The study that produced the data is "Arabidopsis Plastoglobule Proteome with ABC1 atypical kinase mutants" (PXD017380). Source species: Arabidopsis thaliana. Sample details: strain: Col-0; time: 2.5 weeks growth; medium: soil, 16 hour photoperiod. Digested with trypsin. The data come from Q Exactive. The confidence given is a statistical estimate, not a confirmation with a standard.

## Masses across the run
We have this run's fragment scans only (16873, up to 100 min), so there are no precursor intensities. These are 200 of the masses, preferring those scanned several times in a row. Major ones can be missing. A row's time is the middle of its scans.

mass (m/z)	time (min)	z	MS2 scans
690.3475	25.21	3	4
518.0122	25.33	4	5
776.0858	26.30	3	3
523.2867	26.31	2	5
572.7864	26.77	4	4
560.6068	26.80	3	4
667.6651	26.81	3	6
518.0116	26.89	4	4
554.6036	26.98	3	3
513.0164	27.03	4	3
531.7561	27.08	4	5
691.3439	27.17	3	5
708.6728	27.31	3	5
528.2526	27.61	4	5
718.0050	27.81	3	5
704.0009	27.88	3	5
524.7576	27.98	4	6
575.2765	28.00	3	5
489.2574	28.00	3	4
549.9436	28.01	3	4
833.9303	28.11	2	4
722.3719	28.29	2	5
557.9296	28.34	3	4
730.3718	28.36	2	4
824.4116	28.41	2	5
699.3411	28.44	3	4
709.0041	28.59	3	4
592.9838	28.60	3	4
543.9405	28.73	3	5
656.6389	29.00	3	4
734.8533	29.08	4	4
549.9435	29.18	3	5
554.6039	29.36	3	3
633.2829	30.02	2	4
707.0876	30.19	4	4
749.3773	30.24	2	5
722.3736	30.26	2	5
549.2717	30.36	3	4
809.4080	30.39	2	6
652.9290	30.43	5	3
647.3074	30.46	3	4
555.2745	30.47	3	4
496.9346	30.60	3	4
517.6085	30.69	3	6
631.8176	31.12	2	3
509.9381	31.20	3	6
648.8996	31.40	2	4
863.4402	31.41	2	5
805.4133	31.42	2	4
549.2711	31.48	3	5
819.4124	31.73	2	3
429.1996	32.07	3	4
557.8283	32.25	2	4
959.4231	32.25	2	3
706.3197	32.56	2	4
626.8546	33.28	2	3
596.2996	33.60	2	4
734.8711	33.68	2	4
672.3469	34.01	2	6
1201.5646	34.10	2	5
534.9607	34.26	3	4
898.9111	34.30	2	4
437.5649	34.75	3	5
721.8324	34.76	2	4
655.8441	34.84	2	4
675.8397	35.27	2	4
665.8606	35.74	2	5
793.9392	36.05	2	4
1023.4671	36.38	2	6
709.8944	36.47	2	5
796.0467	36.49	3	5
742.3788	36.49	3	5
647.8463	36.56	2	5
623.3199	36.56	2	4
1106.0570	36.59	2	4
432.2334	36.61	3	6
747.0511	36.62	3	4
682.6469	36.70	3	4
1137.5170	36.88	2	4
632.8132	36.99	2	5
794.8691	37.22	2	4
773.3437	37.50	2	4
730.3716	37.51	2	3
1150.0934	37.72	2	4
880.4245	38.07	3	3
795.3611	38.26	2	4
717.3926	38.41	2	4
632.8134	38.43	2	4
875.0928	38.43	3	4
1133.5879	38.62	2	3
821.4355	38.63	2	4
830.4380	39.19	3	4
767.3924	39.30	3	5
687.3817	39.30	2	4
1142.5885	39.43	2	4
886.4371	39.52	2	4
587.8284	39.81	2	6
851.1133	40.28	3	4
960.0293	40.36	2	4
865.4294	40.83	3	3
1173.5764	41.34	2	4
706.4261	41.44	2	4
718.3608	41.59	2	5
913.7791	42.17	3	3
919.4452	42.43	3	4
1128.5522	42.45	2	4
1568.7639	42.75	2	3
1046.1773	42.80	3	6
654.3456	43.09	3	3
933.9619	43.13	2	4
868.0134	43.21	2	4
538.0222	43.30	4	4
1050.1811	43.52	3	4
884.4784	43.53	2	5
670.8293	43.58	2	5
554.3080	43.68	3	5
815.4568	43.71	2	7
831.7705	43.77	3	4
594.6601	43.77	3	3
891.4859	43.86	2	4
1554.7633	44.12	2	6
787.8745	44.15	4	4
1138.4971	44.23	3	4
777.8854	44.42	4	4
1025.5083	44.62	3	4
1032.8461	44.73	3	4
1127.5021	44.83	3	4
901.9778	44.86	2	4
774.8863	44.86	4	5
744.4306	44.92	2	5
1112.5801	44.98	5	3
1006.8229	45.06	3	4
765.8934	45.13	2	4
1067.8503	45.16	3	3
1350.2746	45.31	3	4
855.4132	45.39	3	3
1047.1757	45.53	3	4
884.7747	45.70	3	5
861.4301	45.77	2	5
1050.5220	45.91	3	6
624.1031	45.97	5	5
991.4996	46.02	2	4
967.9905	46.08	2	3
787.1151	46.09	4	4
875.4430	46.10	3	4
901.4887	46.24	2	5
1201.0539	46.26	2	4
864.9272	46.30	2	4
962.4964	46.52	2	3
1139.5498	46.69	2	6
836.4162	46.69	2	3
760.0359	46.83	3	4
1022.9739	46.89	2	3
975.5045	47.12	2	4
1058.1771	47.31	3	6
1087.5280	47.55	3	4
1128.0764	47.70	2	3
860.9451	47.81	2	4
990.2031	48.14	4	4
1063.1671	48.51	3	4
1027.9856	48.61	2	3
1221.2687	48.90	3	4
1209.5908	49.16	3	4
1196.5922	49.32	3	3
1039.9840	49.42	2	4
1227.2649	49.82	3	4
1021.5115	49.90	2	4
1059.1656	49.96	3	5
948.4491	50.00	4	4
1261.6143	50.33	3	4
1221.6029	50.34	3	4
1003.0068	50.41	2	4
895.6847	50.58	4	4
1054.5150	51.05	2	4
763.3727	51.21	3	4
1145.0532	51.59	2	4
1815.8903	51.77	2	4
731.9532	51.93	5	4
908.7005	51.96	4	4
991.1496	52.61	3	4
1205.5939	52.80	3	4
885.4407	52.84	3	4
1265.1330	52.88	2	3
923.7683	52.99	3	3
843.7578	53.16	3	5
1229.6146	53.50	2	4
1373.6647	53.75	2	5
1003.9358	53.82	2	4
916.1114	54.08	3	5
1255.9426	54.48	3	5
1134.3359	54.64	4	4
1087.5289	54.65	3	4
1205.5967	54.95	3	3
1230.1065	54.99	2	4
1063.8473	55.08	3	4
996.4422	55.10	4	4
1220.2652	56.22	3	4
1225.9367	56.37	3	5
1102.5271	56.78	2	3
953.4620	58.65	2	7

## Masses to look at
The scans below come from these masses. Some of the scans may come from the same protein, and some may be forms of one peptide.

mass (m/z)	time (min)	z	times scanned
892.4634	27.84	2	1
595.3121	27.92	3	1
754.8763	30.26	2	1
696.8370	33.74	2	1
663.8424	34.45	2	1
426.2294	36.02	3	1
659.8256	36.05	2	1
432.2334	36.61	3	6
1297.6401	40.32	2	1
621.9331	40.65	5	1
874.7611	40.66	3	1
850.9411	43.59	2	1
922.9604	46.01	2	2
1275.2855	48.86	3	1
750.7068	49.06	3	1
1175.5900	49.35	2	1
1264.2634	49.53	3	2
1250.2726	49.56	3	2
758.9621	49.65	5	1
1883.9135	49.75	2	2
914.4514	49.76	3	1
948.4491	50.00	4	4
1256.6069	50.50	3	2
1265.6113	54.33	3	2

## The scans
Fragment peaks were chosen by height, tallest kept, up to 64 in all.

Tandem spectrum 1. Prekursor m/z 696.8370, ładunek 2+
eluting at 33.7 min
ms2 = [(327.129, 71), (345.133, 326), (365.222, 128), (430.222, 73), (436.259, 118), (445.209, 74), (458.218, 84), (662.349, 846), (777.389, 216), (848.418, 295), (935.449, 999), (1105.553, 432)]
ID: DTAGLSADPEAFAK
Confidence: 0.99
Fragment matches: 327.129 (b4-H2O); 365.222 (y3); 436.259 (y4); 445.209 (internal PEAF); 458.218 (b5); 662.349 (y6); 777.389 (y7); 848.418 (y8); 935.449 (y9); 1105.553 (y11)

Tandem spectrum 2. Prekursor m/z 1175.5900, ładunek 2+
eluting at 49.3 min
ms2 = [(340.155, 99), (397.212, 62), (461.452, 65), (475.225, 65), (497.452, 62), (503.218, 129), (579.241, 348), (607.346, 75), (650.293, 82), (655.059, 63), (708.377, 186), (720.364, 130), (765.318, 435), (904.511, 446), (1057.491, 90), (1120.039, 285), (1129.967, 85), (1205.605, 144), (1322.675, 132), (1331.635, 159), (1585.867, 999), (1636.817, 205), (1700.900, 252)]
ID: PGGQYFDPLGLADDPVTFAELK
Confidence: 0.90
Fragment matches: 503.218 (b5); 607.346 (y5); 650.293 (b6); 765.318 (b7); 904.511 (y8); 1205.605 (y11); 1331.635 (b13); 1585.867 (y15); 1700.900 (y16)

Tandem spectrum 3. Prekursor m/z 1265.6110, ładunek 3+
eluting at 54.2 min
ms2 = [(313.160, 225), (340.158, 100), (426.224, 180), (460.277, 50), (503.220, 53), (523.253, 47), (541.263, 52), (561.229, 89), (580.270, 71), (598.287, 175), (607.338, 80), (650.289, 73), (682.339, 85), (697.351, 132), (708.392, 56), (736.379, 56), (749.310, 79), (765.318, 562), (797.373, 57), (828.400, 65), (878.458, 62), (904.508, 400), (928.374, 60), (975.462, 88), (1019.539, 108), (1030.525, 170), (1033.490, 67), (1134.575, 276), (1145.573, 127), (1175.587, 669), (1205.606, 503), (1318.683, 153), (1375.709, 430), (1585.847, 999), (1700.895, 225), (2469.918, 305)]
ID: [Formyl]-INGLDGVGEGNDLYPGGQYFDPLGLADDPVTFAELK
Confidence: 0.30
Fragment matches: 460.277 (y4); 523.253 (b5-H2O); 541.263 (b5); 580.270 (b6-H2O); 598.287 (b6); 607.338 (y5); 650.289 (internal PGGQYF); 697.351 (b7); 708.392 (y6); 736.379 (y14-NH3^2+); 904.508 (y8); 1019.539 (y9); 1134.575 (y10); 1175.587 (y22^2+); 1205.606 (y11); 1318.683 (y12); 1375.709 (y13); 1585.847 (y15); 1700.895 (y16)

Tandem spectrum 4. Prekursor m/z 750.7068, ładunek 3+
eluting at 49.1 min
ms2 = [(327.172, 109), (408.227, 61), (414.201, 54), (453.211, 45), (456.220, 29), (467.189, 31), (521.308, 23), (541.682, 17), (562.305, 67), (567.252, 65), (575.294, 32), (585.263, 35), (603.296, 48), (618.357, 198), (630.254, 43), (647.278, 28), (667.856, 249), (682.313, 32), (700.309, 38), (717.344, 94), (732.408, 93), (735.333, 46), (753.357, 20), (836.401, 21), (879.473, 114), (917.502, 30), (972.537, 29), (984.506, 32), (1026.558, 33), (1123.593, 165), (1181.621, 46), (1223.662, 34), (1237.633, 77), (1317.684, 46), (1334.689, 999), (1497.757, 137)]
ID: [Formyl]-GLAGSGNPAYPGGPFFNPLGFGK
Confidence: 0.65
Could also be: GLAGS[Formyl]GNPAYPGGPFFNPLGFGK - 0.20
Too few site-determining ions to place the modification firmly.
Fragment matches, assuming the first: 327.172 (b4); 408.227 (y4); 414.201 (b5); 453.211 (b6-H2O); 521.308 (y5); 562.305 (y10^2+); 567.252 (b7-H2O); 585.263 (b7); 603.296 (internal PFFNP); 618.357 (y6); 667.856 (y13^2+); 682.313 (b8); 732.408 (y7); 735.333 (b9-H2O); 753.357 (b9); 879.473 (y8); 1026.558 (y9); 1123.593 (y10); 1237.633 (y12); 1317.684 (y13-NH3); 1334.689 (y13); 1497.757 (y14)

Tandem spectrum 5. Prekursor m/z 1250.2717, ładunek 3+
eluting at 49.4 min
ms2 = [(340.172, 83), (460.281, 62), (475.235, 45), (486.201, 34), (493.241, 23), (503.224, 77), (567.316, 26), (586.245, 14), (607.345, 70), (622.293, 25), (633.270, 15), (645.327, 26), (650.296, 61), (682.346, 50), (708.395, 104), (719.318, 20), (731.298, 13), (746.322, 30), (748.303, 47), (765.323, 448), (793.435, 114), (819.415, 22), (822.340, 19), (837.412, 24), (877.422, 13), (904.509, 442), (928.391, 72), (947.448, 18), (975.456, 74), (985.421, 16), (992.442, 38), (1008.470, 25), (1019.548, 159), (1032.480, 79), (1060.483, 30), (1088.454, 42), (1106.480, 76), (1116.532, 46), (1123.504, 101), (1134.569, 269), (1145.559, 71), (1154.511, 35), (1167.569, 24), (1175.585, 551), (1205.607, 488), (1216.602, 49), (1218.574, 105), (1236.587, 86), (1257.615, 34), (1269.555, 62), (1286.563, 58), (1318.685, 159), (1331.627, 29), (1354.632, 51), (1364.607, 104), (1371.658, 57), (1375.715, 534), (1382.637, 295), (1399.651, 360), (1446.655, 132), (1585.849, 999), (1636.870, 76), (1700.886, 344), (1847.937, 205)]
ID: INGLD[Dehydrated]GVGEGNDLYPGGQYFDPLGLADDPVTFAELK
Confidence: 0.25
Fragment matches: 460.281 (y4); 503.224 (internal PGGQY); 567.316 (internal PLGLAD); 607.345 (y5); 645.327 (internal PVTFAE); 650.296 (internal PGGQYF); 708.395 (y6); 793.435 (y15^2+); 837.412 (b9); 904.509 (y8); 1008.470 (b11); 1019.548 (y9); 1106.480 (b12-NH3); 1123.504 (b12); 1134.569 (y10); 1175.585 (y22^2+); 1205.607 (y11); 1218.574 (b13-H2O); 1236.587 (b13); 1318.685 (y12); 1371.658 (a14); 1375.715 (y13); 1382.637 (b14-NH3); 1399.651 (b14); 1585.849 (y15); 1700.886 (y16); 1847.937 (y17)

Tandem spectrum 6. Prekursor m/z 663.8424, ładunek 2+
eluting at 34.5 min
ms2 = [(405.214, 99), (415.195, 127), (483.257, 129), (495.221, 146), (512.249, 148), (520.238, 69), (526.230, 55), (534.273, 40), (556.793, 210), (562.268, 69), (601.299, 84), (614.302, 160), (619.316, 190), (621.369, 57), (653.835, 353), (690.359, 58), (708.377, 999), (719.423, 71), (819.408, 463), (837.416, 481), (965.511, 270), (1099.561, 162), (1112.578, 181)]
ID: VDFKEPVW[Dioxidation]FK
Confidence: 0.85
Fragment matches: 405.214 (internal FKE); 415.195 (internal PVW[Dioxidation]); 483.257 (y7^2+); 495.221 (y3-NH3); 512.249 (y3); 520.238 (internal DFKE); 556.793 (y8^2+); 562.268 (internal PVW[Dioxidation]F); 601.299 (b5-H2O); 614.302 (y9^2+); 619.316 (b5); 708.377 (y5); 819.408 (y6-H2O); 837.416 (y6); 965.511 (y7); 1112.578 (y8)

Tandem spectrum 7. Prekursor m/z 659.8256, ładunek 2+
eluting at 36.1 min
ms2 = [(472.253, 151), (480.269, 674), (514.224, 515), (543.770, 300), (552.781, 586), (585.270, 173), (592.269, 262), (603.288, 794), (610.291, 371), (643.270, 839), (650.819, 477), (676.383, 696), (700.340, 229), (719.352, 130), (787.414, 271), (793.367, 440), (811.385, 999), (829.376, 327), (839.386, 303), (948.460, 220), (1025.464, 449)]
ID: VDFKEPVWFK, carrying an aluminium ion in place of three protons (+23.958 Da) at an undetermined site
Confidence: 0.90
Fragment matches: 480.269 (y3); 514.224 (b4); 610.291 (y9^2+); 643.270 (b5); 650.819 (precursor-H2O^2+); 676.383 (y5); 787.414 (y6-H2O); 839.386 (b7); 1025.464 (b8)

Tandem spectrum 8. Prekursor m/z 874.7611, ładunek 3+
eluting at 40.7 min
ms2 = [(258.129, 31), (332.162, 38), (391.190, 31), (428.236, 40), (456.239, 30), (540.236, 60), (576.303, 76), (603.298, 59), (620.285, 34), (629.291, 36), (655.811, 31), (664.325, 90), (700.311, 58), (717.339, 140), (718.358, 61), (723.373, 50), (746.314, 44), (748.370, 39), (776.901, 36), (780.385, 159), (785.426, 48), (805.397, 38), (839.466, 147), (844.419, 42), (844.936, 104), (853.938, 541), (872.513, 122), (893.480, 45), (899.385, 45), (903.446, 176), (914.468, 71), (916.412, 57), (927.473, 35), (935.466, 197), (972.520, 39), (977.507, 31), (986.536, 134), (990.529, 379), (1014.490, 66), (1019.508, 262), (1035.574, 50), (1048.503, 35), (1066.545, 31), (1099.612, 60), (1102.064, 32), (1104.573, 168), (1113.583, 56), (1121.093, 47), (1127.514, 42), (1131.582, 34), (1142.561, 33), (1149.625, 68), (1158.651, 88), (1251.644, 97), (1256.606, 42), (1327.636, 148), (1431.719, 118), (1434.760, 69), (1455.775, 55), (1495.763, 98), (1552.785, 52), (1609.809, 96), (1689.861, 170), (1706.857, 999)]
ID: [Formyl]-GLAGSGNPAYPGGPFFNPLGFGKDEK
Confidence: 0.45
Could also be: GLAGS[Formyl]GNPAYPGGPFFNPLGFGKDEK - 0.35
Too few site-determining ions to place the modification firmly.
Fragment matches, assuming the first: 332.162 (internal PAY); 391.190 (y3); 576.303 (y5); 603.298 (internal PFFNP); 723.373 (y6); 776.901 (y14^2+); 780.385 (y7); 805.397 (y15^2+); 844.936 (y16-H2O^2+); 853.938 (y16^2+); 893.480 (y8); 899.385 (b10-NH3); 916.412 (b10); 935.466 (y17^2+); 972.520 (y9-H2O); 990.529 (y9); 1019.508 (y19^2+); 1104.573 (y10); 1127.514 (b13); 1251.644 (y11); 1495.763 (y13); 1552.785 (y14); 1609.809 (y15); 1706.857 (y16)

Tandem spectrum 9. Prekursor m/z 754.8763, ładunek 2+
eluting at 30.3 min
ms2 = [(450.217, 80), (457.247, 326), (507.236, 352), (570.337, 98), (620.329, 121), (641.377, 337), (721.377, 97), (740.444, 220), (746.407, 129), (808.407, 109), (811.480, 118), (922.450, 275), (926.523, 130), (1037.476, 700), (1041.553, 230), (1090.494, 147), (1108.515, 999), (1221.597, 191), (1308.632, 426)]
ID: SLSLADNSTIGSSEK
Confidence: 0.99
Fragment matches: 450.217 (y4); 620.329 (y6); 721.377 (y7); 808.407 (y8); 922.450 (y9); 1037.476 (y10); 1090.494 (y11-H2O); 1108.515 (y11); 1221.597 (y12); 1308.632 (y13)

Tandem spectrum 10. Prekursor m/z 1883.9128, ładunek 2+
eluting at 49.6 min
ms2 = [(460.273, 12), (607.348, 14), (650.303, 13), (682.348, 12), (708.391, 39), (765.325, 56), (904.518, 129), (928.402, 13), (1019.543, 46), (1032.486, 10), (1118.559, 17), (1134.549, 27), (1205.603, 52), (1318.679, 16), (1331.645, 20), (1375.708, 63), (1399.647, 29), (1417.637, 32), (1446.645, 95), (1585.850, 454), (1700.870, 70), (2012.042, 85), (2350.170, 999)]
Compared with scan 2, this peptide measures about 1416.65 Da heavier. Shared peaks include scan 2's y5, y8, y11, y15 and y16.
ID: INGLDGVGEGNDLYPGGQYFDPLGLADDPVTFAELK
Confidence: 0.90
Fragment matches: 460.273 (y4); 607.348 (y5); 708.391 (y6); 904.518 (y8); 1019.543 (y9); 1118.559 (y21-NH3^2+); 1134.549 (y10); 1205.603 (y11); 1318.679 (y12); 1375.708 (y13); 1399.647 (b14-H2O); 1417.637 (b14); 1585.850 (y15); 1700.870 (y16); 2350.170 (y22)

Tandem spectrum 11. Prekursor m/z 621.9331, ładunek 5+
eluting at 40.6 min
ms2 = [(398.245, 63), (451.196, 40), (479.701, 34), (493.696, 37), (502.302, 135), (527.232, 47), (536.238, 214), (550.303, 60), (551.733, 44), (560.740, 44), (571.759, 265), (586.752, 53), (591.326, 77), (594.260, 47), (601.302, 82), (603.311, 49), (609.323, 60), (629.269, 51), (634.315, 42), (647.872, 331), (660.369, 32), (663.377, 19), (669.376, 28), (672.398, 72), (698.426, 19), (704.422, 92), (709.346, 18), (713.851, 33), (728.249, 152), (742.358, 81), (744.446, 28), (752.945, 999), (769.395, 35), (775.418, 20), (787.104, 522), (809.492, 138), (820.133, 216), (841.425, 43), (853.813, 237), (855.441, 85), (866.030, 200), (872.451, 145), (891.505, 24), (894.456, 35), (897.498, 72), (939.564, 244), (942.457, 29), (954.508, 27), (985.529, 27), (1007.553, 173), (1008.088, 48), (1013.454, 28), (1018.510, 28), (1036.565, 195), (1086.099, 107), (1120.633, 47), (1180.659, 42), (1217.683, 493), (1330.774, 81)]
ID: GVM[Oxidation]DQTVGEGTHFLIPILQRPHIFDIR
Confidence: 0.99
Fragment matches: 502.302 (y12^3+); 550.303 (y4); 591.326 (y9^2+); 647.872 (y10^2+); 663.377 (y5); 672.398 (y16^3+); 704.422 (y11^2+); 744.446 (y12-NH3^2+); 752.945 (y12^2+); 769.395 (b21^3+); 787.104 (y20^3+); 809.492 (y13^2+); 820.133 (y21^3+); 853.813 (y22^3+); 866.030 (y14^2+); 897.498 (y7); 939.564 (y15^2+); 1008.088 (y16^2+); 1018.510 (b19-NH3^2+); 1036.565 (y8-NH3)

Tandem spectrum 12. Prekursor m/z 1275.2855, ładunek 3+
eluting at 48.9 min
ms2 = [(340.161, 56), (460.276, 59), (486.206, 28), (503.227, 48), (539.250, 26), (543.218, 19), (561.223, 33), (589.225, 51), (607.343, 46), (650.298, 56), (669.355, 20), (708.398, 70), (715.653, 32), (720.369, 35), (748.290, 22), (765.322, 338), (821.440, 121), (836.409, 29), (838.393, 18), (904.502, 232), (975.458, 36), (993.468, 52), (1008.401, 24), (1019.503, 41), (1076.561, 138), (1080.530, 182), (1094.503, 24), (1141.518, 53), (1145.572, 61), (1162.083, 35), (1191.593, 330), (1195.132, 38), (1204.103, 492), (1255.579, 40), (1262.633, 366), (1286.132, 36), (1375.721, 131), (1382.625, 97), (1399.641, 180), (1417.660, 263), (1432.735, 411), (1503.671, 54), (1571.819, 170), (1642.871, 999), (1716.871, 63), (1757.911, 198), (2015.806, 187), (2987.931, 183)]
ID: INGLDGVGEGNDLYPGGQYFDPLGLADD[Carbamidomethyl]PVTFAELK
Confidence: 0.40
Fragment matches: 340.161 (internal PGGQ); 460.276 (y4); 503.227 (internal PGGQY); 607.343 (y5); 650.298 (internal PGGQYF); 669.355 (b7); 708.398 (y6); 838.393 (b9-NH3); 904.502 (y8); 1076.561 (y9); 1141.518 (b12); 1191.593 (y10); 1204.103 (y22^2+); 1262.633 (y11); 1375.721 (y12); 1399.641 (b14-H2O); 1417.660 (b14); 1432.735 (y13); 1642.871 (y15); 1757.911 (y16)

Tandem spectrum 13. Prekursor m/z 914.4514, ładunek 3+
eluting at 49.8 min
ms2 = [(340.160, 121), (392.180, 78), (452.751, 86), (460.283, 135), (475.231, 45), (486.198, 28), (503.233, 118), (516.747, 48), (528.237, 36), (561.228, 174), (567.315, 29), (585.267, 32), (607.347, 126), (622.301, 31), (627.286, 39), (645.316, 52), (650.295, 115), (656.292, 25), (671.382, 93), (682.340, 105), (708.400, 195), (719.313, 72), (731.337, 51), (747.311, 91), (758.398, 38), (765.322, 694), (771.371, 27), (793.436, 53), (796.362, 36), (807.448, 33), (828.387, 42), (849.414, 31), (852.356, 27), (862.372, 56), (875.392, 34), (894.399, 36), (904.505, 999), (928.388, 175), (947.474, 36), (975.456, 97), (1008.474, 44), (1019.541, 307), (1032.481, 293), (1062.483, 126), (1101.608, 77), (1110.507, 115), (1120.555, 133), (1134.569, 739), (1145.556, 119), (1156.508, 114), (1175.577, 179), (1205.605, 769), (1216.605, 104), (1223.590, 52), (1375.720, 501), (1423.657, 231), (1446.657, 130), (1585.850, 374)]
Against scan 2, the neutral mass is about 391.17 Da heavier. Recurring here: scan 2's y5, y8, y11 and y15. Shifted by that mass: that scan's b5 to 894.399 (b8 here), b7 to 1156.508 (b10 here).
ID: DLYPGGQYFDPLGLADDPVTFAELK
Confidence: 0.99
Fragment matches: 340.160 (internal PGGQ); 392.180 (b3); 460.283 (y4); 528.237 (b5-H2O); 567.315 (internal PLGLAD); 585.267 (b6-H2O); 607.347 (y5); 650.295 (internal PGGQYF); 708.400 (y6); 731.337 (b7); 793.436 (y15^2+); 807.448 (y7); 894.399 (b8); 904.505 (y8); 1019.541 (y9); 1134.569 (y10); 1156.508 (b10); 1175.577 (y22^2+); 1205.605 (y11); 1375.720 (y13); 1423.657 (b13); 1585.850 (y15)

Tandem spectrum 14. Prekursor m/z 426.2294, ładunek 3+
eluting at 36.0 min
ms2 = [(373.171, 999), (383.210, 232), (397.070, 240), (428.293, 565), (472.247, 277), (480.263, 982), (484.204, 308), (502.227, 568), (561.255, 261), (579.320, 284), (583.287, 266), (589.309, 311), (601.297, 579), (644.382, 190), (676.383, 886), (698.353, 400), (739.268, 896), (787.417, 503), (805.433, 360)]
Compared with scan 7, the neutral mass is about 41.97 Da lighter. The peaks in common include scan 7's y3 and y5. Moved by the same mass, divided by the ion's charge: that scan's b4 to 472.247, b5 to 601.297, y9^2+ to 589.309.
ID: VD[Dehydrated]FKEPVWFK
Confidence: 0.80
Fragment matches: 383.210 (internal PVW); 472.247 (b4); 480.263 (y3); 502.227 (internal D[Dehydrated]FKE); 579.320 (y4); 583.287 (b5-H2O); 589.309 (y9^2+); 601.297 (b5); 676.383 (y5); 698.353 (b6); 787.417 (y6-H2O); 805.433 (y6)

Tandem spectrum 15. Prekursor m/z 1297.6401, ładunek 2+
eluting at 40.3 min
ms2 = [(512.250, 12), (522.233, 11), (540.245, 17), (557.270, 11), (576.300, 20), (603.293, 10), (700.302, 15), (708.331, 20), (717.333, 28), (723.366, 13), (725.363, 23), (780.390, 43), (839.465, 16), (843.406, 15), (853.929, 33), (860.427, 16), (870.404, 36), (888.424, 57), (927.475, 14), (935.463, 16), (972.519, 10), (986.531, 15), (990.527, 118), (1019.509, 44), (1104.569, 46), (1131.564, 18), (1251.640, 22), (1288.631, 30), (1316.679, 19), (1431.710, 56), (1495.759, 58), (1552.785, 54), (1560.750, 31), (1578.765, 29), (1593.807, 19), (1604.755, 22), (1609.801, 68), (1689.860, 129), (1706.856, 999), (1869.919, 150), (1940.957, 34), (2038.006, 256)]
ID: GLAGSGNPAYPGGPFFNPLGFGKDEK
Confidence: 0.99
Fragment matches: 540.245 (b7-NH3); 557.270 (b7); 576.300 (y5); 603.293 (internal PFFNP); 708.331 (b9-NH3); 723.366 (y6); 725.363 (b9); 780.390 (y7); 853.929 (y16^2+); 860.427 (a10); 870.404 (b10-H2O); 888.424 (b10); 935.463 (y17^2+); 972.519 (y9-H2O); 990.527 (y9); 1019.509 (y19^2+); 1104.569 (y10); 1251.640 (y11); 1288.631 (precursor-H2O^2+); 1495.759 (y13); 1552.785 (y14); 1604.755 (b17); 1609.801 (y15); 1706.856 (y16); 1869.919 (y17); 1940.957 (y18); 2038.006 (y19)

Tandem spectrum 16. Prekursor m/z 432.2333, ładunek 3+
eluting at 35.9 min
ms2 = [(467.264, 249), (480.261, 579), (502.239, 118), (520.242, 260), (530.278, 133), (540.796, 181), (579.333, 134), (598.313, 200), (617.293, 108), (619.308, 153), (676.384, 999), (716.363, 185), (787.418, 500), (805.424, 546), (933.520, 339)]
Compared with scan 7, the neutral mass is about 23.96 Da lighter. Recurring here: scan 7's y3 and y5. Shifted by that mass, divided by the ion's charge: scan 7's b5 to 619.308, y9^2+ to 598.313.
ID: VDFKEPVWFK
Confidence: 0.99
Fragment matches: 467.264 (y7^2+); 480.261 (y3); 520.242 (internal DFKE); 530.278 (internal PVWF); 540.796 (y8^2+); 579.333 (y4); 598.313 (y9^2+); 619.308 (b5); 676.384 (y5); 716.363 (b6); 787.418 (y6-H2O); 805.424 (y6); 933.520 (y7)

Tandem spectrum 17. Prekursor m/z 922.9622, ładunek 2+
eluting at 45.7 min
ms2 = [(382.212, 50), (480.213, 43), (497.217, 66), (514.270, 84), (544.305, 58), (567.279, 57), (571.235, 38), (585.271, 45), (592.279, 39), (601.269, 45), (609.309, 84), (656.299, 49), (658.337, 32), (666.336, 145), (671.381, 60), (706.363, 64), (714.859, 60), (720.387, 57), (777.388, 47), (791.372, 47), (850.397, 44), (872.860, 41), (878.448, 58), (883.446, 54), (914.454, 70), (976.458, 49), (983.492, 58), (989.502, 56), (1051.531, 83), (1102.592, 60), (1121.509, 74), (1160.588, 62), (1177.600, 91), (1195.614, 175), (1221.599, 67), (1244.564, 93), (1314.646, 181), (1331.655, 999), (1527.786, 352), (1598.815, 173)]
ID: GPLENLLDHLDNPVANN
Confidence: 0.99
Fragment matches: 514.270 (y5); 609.309 (b11^2+); 666.336 (b12^2+); 714.859 (b13^2+); 720.387 (b7-NH3); 914.454 (precursor-NH3^2+); 976.458 (y9-NH3); 989.502 (b9); 1102.592 (b10); 1221.599 (y11); 1314.646 (b12-NH3); 1331.655 (b12); 1527.786 (b14); 1598.815 (b15)

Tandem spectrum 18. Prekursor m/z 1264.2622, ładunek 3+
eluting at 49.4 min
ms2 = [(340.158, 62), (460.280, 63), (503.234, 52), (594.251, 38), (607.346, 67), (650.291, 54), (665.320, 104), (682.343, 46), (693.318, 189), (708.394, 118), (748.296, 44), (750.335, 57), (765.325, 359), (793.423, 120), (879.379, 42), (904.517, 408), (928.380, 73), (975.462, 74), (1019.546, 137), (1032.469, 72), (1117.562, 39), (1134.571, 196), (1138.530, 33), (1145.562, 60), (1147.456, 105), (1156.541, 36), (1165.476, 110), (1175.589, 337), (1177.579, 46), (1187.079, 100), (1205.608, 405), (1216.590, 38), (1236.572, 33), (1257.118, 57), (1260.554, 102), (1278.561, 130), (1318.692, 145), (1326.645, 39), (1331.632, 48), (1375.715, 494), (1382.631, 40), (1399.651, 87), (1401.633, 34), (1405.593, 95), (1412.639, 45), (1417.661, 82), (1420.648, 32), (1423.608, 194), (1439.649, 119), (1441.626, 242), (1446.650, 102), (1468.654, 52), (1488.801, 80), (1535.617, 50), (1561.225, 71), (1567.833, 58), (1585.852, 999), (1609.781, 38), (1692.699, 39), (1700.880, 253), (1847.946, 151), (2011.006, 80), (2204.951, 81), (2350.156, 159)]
Compared with scan 10, the neutral mass is about 23.95 Da heavier. Recurring here: scan 10's y9, y10, y11, y12, y13, y15, y16 and y22.
ID: INGLDGVGEGNDLYPGGQYFDPLGLADDPVTFAELK + an aluminium ion in place of three protons (+23.958 Da) (site open)
Confidence: 0.90
Fragment matches: 460.280 (y4); 594.251 (b6); 607.346 (y5); 650.291 (internal PGGQYF); 665.320 (a7); 693.318 (b7); 708.394 (y6); 750.335 (b8); 793.423 (y15^2+); 879.379 (b9); 904.517 (y8); 1019.546 (y9); 1134.571 (y10); 1147.456 (b12-H2O); 1165.476 (b12); 1175.589 (y22^2+); 1205.608 (y11); 1257.118 (y23^2+); 1260.554 (b13-H2O); 1278.561 (b13); 1318.692 (y12); 1375.715 (y13); 1423.608 (b14-H2O); 1441.626 (b14); 1488.801 (y14); 1567.833 (y15-H2O); 1585.852 (y15); 1700.880 (y16); 1847.946 (y17); 2011.006 (y18); 2350.156 (y22)

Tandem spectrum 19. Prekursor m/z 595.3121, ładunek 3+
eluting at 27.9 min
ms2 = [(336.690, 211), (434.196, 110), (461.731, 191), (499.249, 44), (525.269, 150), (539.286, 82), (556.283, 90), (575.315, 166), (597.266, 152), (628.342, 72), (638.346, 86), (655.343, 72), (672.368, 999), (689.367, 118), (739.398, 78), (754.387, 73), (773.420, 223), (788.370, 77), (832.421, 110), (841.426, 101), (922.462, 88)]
ID: VPEAQITNSATPTTTPR
Confidence: 0.90
Fragment matches: 336.690 (y6^2+); 525.269 (b5); 539.286 (internal PEAQI); 575.315 (y5); 638.346 (b6); 655.343 (y6-NH3); 672.368 (y6); 739.398 (b7); 773.420 (y7); 922.462 (b9-H2O)

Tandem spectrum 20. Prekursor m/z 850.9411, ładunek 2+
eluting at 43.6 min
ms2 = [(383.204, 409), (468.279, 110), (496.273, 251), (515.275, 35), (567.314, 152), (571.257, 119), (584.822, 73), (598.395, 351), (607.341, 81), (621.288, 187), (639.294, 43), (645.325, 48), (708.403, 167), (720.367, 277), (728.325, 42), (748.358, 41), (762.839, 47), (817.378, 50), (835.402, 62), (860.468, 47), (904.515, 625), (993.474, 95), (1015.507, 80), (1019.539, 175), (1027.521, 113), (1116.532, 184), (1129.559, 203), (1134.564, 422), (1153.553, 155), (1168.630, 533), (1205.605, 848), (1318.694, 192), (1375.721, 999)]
Compared with scan 2, this peptide measures about 649.30 Da lighter. The peaks in common include that scan's y5, y8 and y11.
ID: DPLGLADDPVTFAELK
Confidence: 0.99
Fragment matches: 468.279 (a5); 496.273 (b5); 567.314 (b6); 607.341 (y5); 645.325 (internal PVTFAE); 708.403 (y6); 904.515 (y8); 993.474 (b10); 1019.539 (y9); 1134.564 (y10); 1205.605 (y11); 1318.694 (y12); 1375.721 (y13)

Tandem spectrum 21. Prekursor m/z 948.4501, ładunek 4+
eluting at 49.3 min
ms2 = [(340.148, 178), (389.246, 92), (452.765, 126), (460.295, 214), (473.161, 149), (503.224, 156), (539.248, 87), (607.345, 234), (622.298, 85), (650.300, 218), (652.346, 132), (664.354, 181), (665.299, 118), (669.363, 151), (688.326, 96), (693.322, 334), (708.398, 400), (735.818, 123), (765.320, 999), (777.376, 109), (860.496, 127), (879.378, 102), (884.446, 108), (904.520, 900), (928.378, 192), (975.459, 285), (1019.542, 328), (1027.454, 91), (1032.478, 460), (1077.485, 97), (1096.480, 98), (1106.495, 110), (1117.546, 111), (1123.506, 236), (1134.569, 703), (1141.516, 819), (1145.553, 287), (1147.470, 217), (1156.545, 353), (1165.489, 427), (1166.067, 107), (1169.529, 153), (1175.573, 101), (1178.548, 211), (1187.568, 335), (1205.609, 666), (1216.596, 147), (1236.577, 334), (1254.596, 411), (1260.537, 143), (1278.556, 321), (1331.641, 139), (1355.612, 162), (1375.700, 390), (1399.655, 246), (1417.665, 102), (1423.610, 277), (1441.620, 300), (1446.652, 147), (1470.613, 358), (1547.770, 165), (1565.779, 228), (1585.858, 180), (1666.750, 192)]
ID: INGLDGVGEGNDLYPGGQYFDPLGLADDPVTFAELK + an aluminium ion in place of three protons (+23.958 Da) (site open)
Confidence: 0.40
Fragment matches: 389.246 (y3); 452.765 (y8^2+); 503.224 (internal PGGQY); 607.345 (y5); 693.322 (b7); 708.398 (y6); 879.378 (b9); 904.520 (y8); 1019.542 (y9); 1117.546 (y10-NH3); 1134.569 (y10); 1147.470 (b12-H2O); 1165.489 (b12); 1175.573 (y22^2+); 1205.609 (y11); 1260.537 (b13-H2O); 1278.556 (b13); 1375.700 (y13); 1423.610 (b14-H2O); 1441.620 (b14); 1585.858 (y15)

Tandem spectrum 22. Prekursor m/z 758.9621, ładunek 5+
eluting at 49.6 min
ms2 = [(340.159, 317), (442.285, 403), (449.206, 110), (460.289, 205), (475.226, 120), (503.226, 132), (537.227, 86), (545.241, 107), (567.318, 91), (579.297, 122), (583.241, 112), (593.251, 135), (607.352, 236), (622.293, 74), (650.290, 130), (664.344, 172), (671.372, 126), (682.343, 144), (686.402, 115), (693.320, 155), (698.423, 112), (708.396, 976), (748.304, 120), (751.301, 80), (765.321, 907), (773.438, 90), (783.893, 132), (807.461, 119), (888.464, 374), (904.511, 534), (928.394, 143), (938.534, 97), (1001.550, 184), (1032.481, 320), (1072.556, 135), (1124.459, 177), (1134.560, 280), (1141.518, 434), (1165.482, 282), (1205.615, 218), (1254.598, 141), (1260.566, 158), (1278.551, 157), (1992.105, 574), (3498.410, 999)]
ID: INGLDGVGEGNDLYPGGQYFDPLGLADDPVTFAELK with an aluminium ion in place of three protons (+23.958 Da) (unlocalised)
Confidence: 0.40
Fragment matches: 449.206 (internal TFAE); 503.226 (internal PGGQY); 537.227 (b5); 567.318 (internal PLGLAD); 607.352 (y5); 693.320 (b7); 708.396 (y6); 807.461 (y7); 904.511 (y8); 1001.550 (y9-H2O); 1134.560 (y10); 1165.482 (b12); 1205.615 (y11); 1260.566 (b13-H2O); 1278.551 (b13)

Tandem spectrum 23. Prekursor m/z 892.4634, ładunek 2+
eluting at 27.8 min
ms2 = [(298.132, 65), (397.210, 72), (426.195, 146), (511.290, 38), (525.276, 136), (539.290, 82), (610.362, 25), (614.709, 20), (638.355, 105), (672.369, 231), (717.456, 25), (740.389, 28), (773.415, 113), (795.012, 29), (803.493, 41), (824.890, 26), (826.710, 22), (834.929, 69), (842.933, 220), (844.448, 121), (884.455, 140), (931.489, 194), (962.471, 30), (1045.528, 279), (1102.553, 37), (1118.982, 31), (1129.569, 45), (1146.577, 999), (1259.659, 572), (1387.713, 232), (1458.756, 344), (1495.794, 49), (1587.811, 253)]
Same neutral mass as scan 19, at another charge and at about the same time. Shared peaks include scan 19's b5, b6, y6 and y7.
ID: VPEAQITNSATPTTTPR
Confidence: 0.99
Fragment matches: 397.210 (b4); 525.276 (b5); 610.362 (a6); 638.355 (b6); 672.369 (y6); 773.415 (y7); 842.933 (y16^2+); 844.448 (y8); 931.489 (y9); 1045.528 (y10); 1129.569 (y11-NH3); 1146.577 (y11); 1259.659 (y12); 1387.713 (y13); 1458.756 (y14); 1587.811 (y15)

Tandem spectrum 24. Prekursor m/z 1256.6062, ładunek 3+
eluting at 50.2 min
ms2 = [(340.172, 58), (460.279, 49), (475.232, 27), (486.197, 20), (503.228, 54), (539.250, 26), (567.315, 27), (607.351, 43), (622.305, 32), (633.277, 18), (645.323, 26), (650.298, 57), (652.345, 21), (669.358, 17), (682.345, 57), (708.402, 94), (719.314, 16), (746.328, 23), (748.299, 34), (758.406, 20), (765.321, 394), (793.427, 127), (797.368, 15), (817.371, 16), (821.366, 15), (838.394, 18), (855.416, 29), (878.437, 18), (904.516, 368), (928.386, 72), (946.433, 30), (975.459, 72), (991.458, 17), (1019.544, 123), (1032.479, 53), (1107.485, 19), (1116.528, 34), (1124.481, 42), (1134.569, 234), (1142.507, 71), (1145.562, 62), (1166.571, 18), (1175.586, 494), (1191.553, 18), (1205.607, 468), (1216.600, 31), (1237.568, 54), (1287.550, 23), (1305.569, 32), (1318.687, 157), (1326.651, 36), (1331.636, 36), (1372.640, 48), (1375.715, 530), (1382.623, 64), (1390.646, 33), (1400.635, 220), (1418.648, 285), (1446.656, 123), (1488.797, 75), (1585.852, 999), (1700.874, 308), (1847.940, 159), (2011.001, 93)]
Compared with scan 10, the neutral mass is about 0.99 Da heavier. Shared peaks include scan 10's y8, y9, y10, y11, y12, y13, y15 and y16. Moved by the same mass: scan 10's b14 to 1418.648.
ID: INGLDGVGEGN[Deamidated]DLYPGGQYFDPLGLADDPVTFAELK
Confidence: 0.85
Could also be: IN[Deamidated]GLDGVGEGNDLYPGGQYFDPLGLADDPVTFAELK - 0.05
Too few site-determining ions to place the modification firmly.
Fragment matches, assuming the first: 460.279 (y4); 503.228 (internal PGGQY); 567.315 (internal PLGLAD); 607.351 (y5); 645.323 (internal PVTFAE); 650.298 (internal PGGQYF); 669.358 (b7); 708.402 (y6); 793.427 (y15^2+); 838.394 (b9-NH3); 855.416 (b9); 904.516 (y8); 1019.544 (y9); 1124.481 (b12-H2O); 1134.569 (y10); 1142.507 (b12); 1166.571 (y22-H2O^2+); 1175.586 (y22^2+); 1205.607 (y11); 1237.568 (b13-H2O); 1318.687 (y12); 1375.715 (y13); 1390.646 (a14); 1400.635 (b14-H2O); 1418.648 (b14); 1488.797 (y14); 1585.852 (y15); 1700.874 (y16); 1847.940 (y17); 2011.001 (y18)

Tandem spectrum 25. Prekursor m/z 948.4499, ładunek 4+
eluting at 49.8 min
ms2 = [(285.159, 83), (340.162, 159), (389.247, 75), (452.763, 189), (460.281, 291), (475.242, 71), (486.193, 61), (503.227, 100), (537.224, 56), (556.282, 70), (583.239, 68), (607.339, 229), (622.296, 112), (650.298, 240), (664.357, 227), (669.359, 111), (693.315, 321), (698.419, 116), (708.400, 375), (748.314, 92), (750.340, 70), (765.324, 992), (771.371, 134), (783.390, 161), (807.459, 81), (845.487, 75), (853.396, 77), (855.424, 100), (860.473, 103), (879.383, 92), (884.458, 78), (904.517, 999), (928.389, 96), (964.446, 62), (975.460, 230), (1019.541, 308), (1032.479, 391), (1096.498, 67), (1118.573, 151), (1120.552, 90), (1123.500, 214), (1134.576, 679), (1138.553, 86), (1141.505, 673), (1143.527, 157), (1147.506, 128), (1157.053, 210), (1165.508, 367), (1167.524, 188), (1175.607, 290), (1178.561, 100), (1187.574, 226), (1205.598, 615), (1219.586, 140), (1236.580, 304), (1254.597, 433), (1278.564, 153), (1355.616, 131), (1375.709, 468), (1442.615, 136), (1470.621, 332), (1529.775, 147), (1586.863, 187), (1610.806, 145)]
ID: INGLDGVGEGNDLYPGGQYFDPLGLADDPVTFAELK plus an aluminium ion in place of three protons (+23.958 Da), site not determined
Confidence: 0.40
Fragment matches: 285.159 (b3); 340.162 (internal PGGQ); 389.247 (y3); 452.763 (y8^2+); 460.281 (y4); 503.227 (internal PGGQY); 537.224 (b5); 607.339 (y5); 650.298 (internal PGGQYF); 693.315 (b7); 708.400 (y6); 750.340 (b8); 807.459 (y7); 879.383 (b9); 904.517 (y8); 1019.541 (y9); 1134.576 (y10); 1175.607 (y22^2+); 1187.574 (y11-H2O); 1205.598 (y11); 1278.564 (b13); 1375.709 (y13)

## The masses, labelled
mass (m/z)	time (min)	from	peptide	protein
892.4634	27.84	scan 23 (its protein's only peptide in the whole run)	VPEAQITNSATPTTTPR	SAP domain-containing protein (A0A178V0X9) (rests on one peptide)
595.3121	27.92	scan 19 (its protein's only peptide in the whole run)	VPEAQITNSATPTTTPR	SAP domain-containing protein (A0A178V0X9) (rests on one peptide)
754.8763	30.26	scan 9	SLSLADNSTIGSSEK	Homer protein (A0A178UWF6)
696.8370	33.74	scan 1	DTAGLSADPEAFAK	LHCB3
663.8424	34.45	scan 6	VDFKEPVW[Dioxidation]FK	LHCB3
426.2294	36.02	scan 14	VD[Dehydrated]FKEPVWFK (uncertain)	LHCB3, if the peptide is right
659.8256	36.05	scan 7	VDFKEPVWFK + an aluminium ion in place of three protons (+23.958 Da) (site open)	LHCB3
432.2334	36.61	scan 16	VDFKEPVWFK	LHCB3
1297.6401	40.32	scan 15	GLAGSGNPAYPGGPFFNPLGFGKDEK	LHCA3
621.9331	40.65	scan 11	GVM[Oxidation]DQTVGEGTHFLIPILQRPHIFDIR	PHB3
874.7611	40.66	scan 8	[Formyl]-GLAGSGNPAYPGGPFFNPLGFGKDEK (only a guess)	LHCA3, if the peptide is right
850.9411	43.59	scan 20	DPLGLADDPVTFAELK	LHCB3
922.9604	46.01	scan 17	GPLENLLDHLDNPVANN	LHCB3
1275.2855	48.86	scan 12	INGLDGVGEGNDLYPGGQYFDPLGLADD[Carbamidomethyl]PVTFAELK (only a guess)	LHCB3, if the peptide is right
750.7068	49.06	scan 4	[Formyl]-GLAGSGNPAYPGGPFFNPLGFGK (uncertain)	LHCA3, if the peptide is right
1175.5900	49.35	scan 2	PGGQYFDPLGLADDPVTFAELK	LHCB3
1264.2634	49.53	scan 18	INGLDGVGEGNDLYPGGQYFDPLGLADDPVTFAELK plus an aluminium ion in place of three protons (+23.958 Da), site not determined	LHCB3
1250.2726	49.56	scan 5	INGLD[Dehydrated]GVGEGNDLYPGGQYFDPLGLADDPVTFAELK (only a guess)	LHCB3, if the peptide is right
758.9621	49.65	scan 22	INGLDGVGEGNDLYPGGQYFDPLGLADDPVTFAELK with an aluminium ion in place of three protons (+23.958 Da); the site is not settled (only a guess)	LHCB3, if the peptide is right
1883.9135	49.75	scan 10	INGLDGVGEGNDLYPGGQYFDPLGLADDPVTFAELK	LHCB3
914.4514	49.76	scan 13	DLYPGGQYFDPLGLADDPVTFAELK	LHCB3
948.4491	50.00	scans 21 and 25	INGLDGVGEGNDLYPGGQYFDPLGLADDPVTFAELK + an aluminium ion in place of three protons (+23.958 Da) (site open) (only a guess)	LHCB3, if the peptide is right
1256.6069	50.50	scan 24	INGLDGVGEGN[Deamidated]DLYPGGQYFDPLGLADDPVTFAELK (site uncertain)	LHCB3
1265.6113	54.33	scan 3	[Formyl]-INGLDGVGEGNDLYPGGQYFDPLGLADDPVTFAELK (only a guess)	LHCB3, if the peptide is right

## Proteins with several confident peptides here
- Scans 1, 2, 6, 7, 10, 13, 16, 17, 18, 20 and 24: 7 peptides of Chlorophyll a-b binding protein 3, chloroplastic (LHCB3, Q9S7M0). These scans cover residues 78-91, 122-131, 175-210 and 237-253 of its 265 residues. Scans 3, 5, 12, 14, 21, 22 and 25 may belong here too.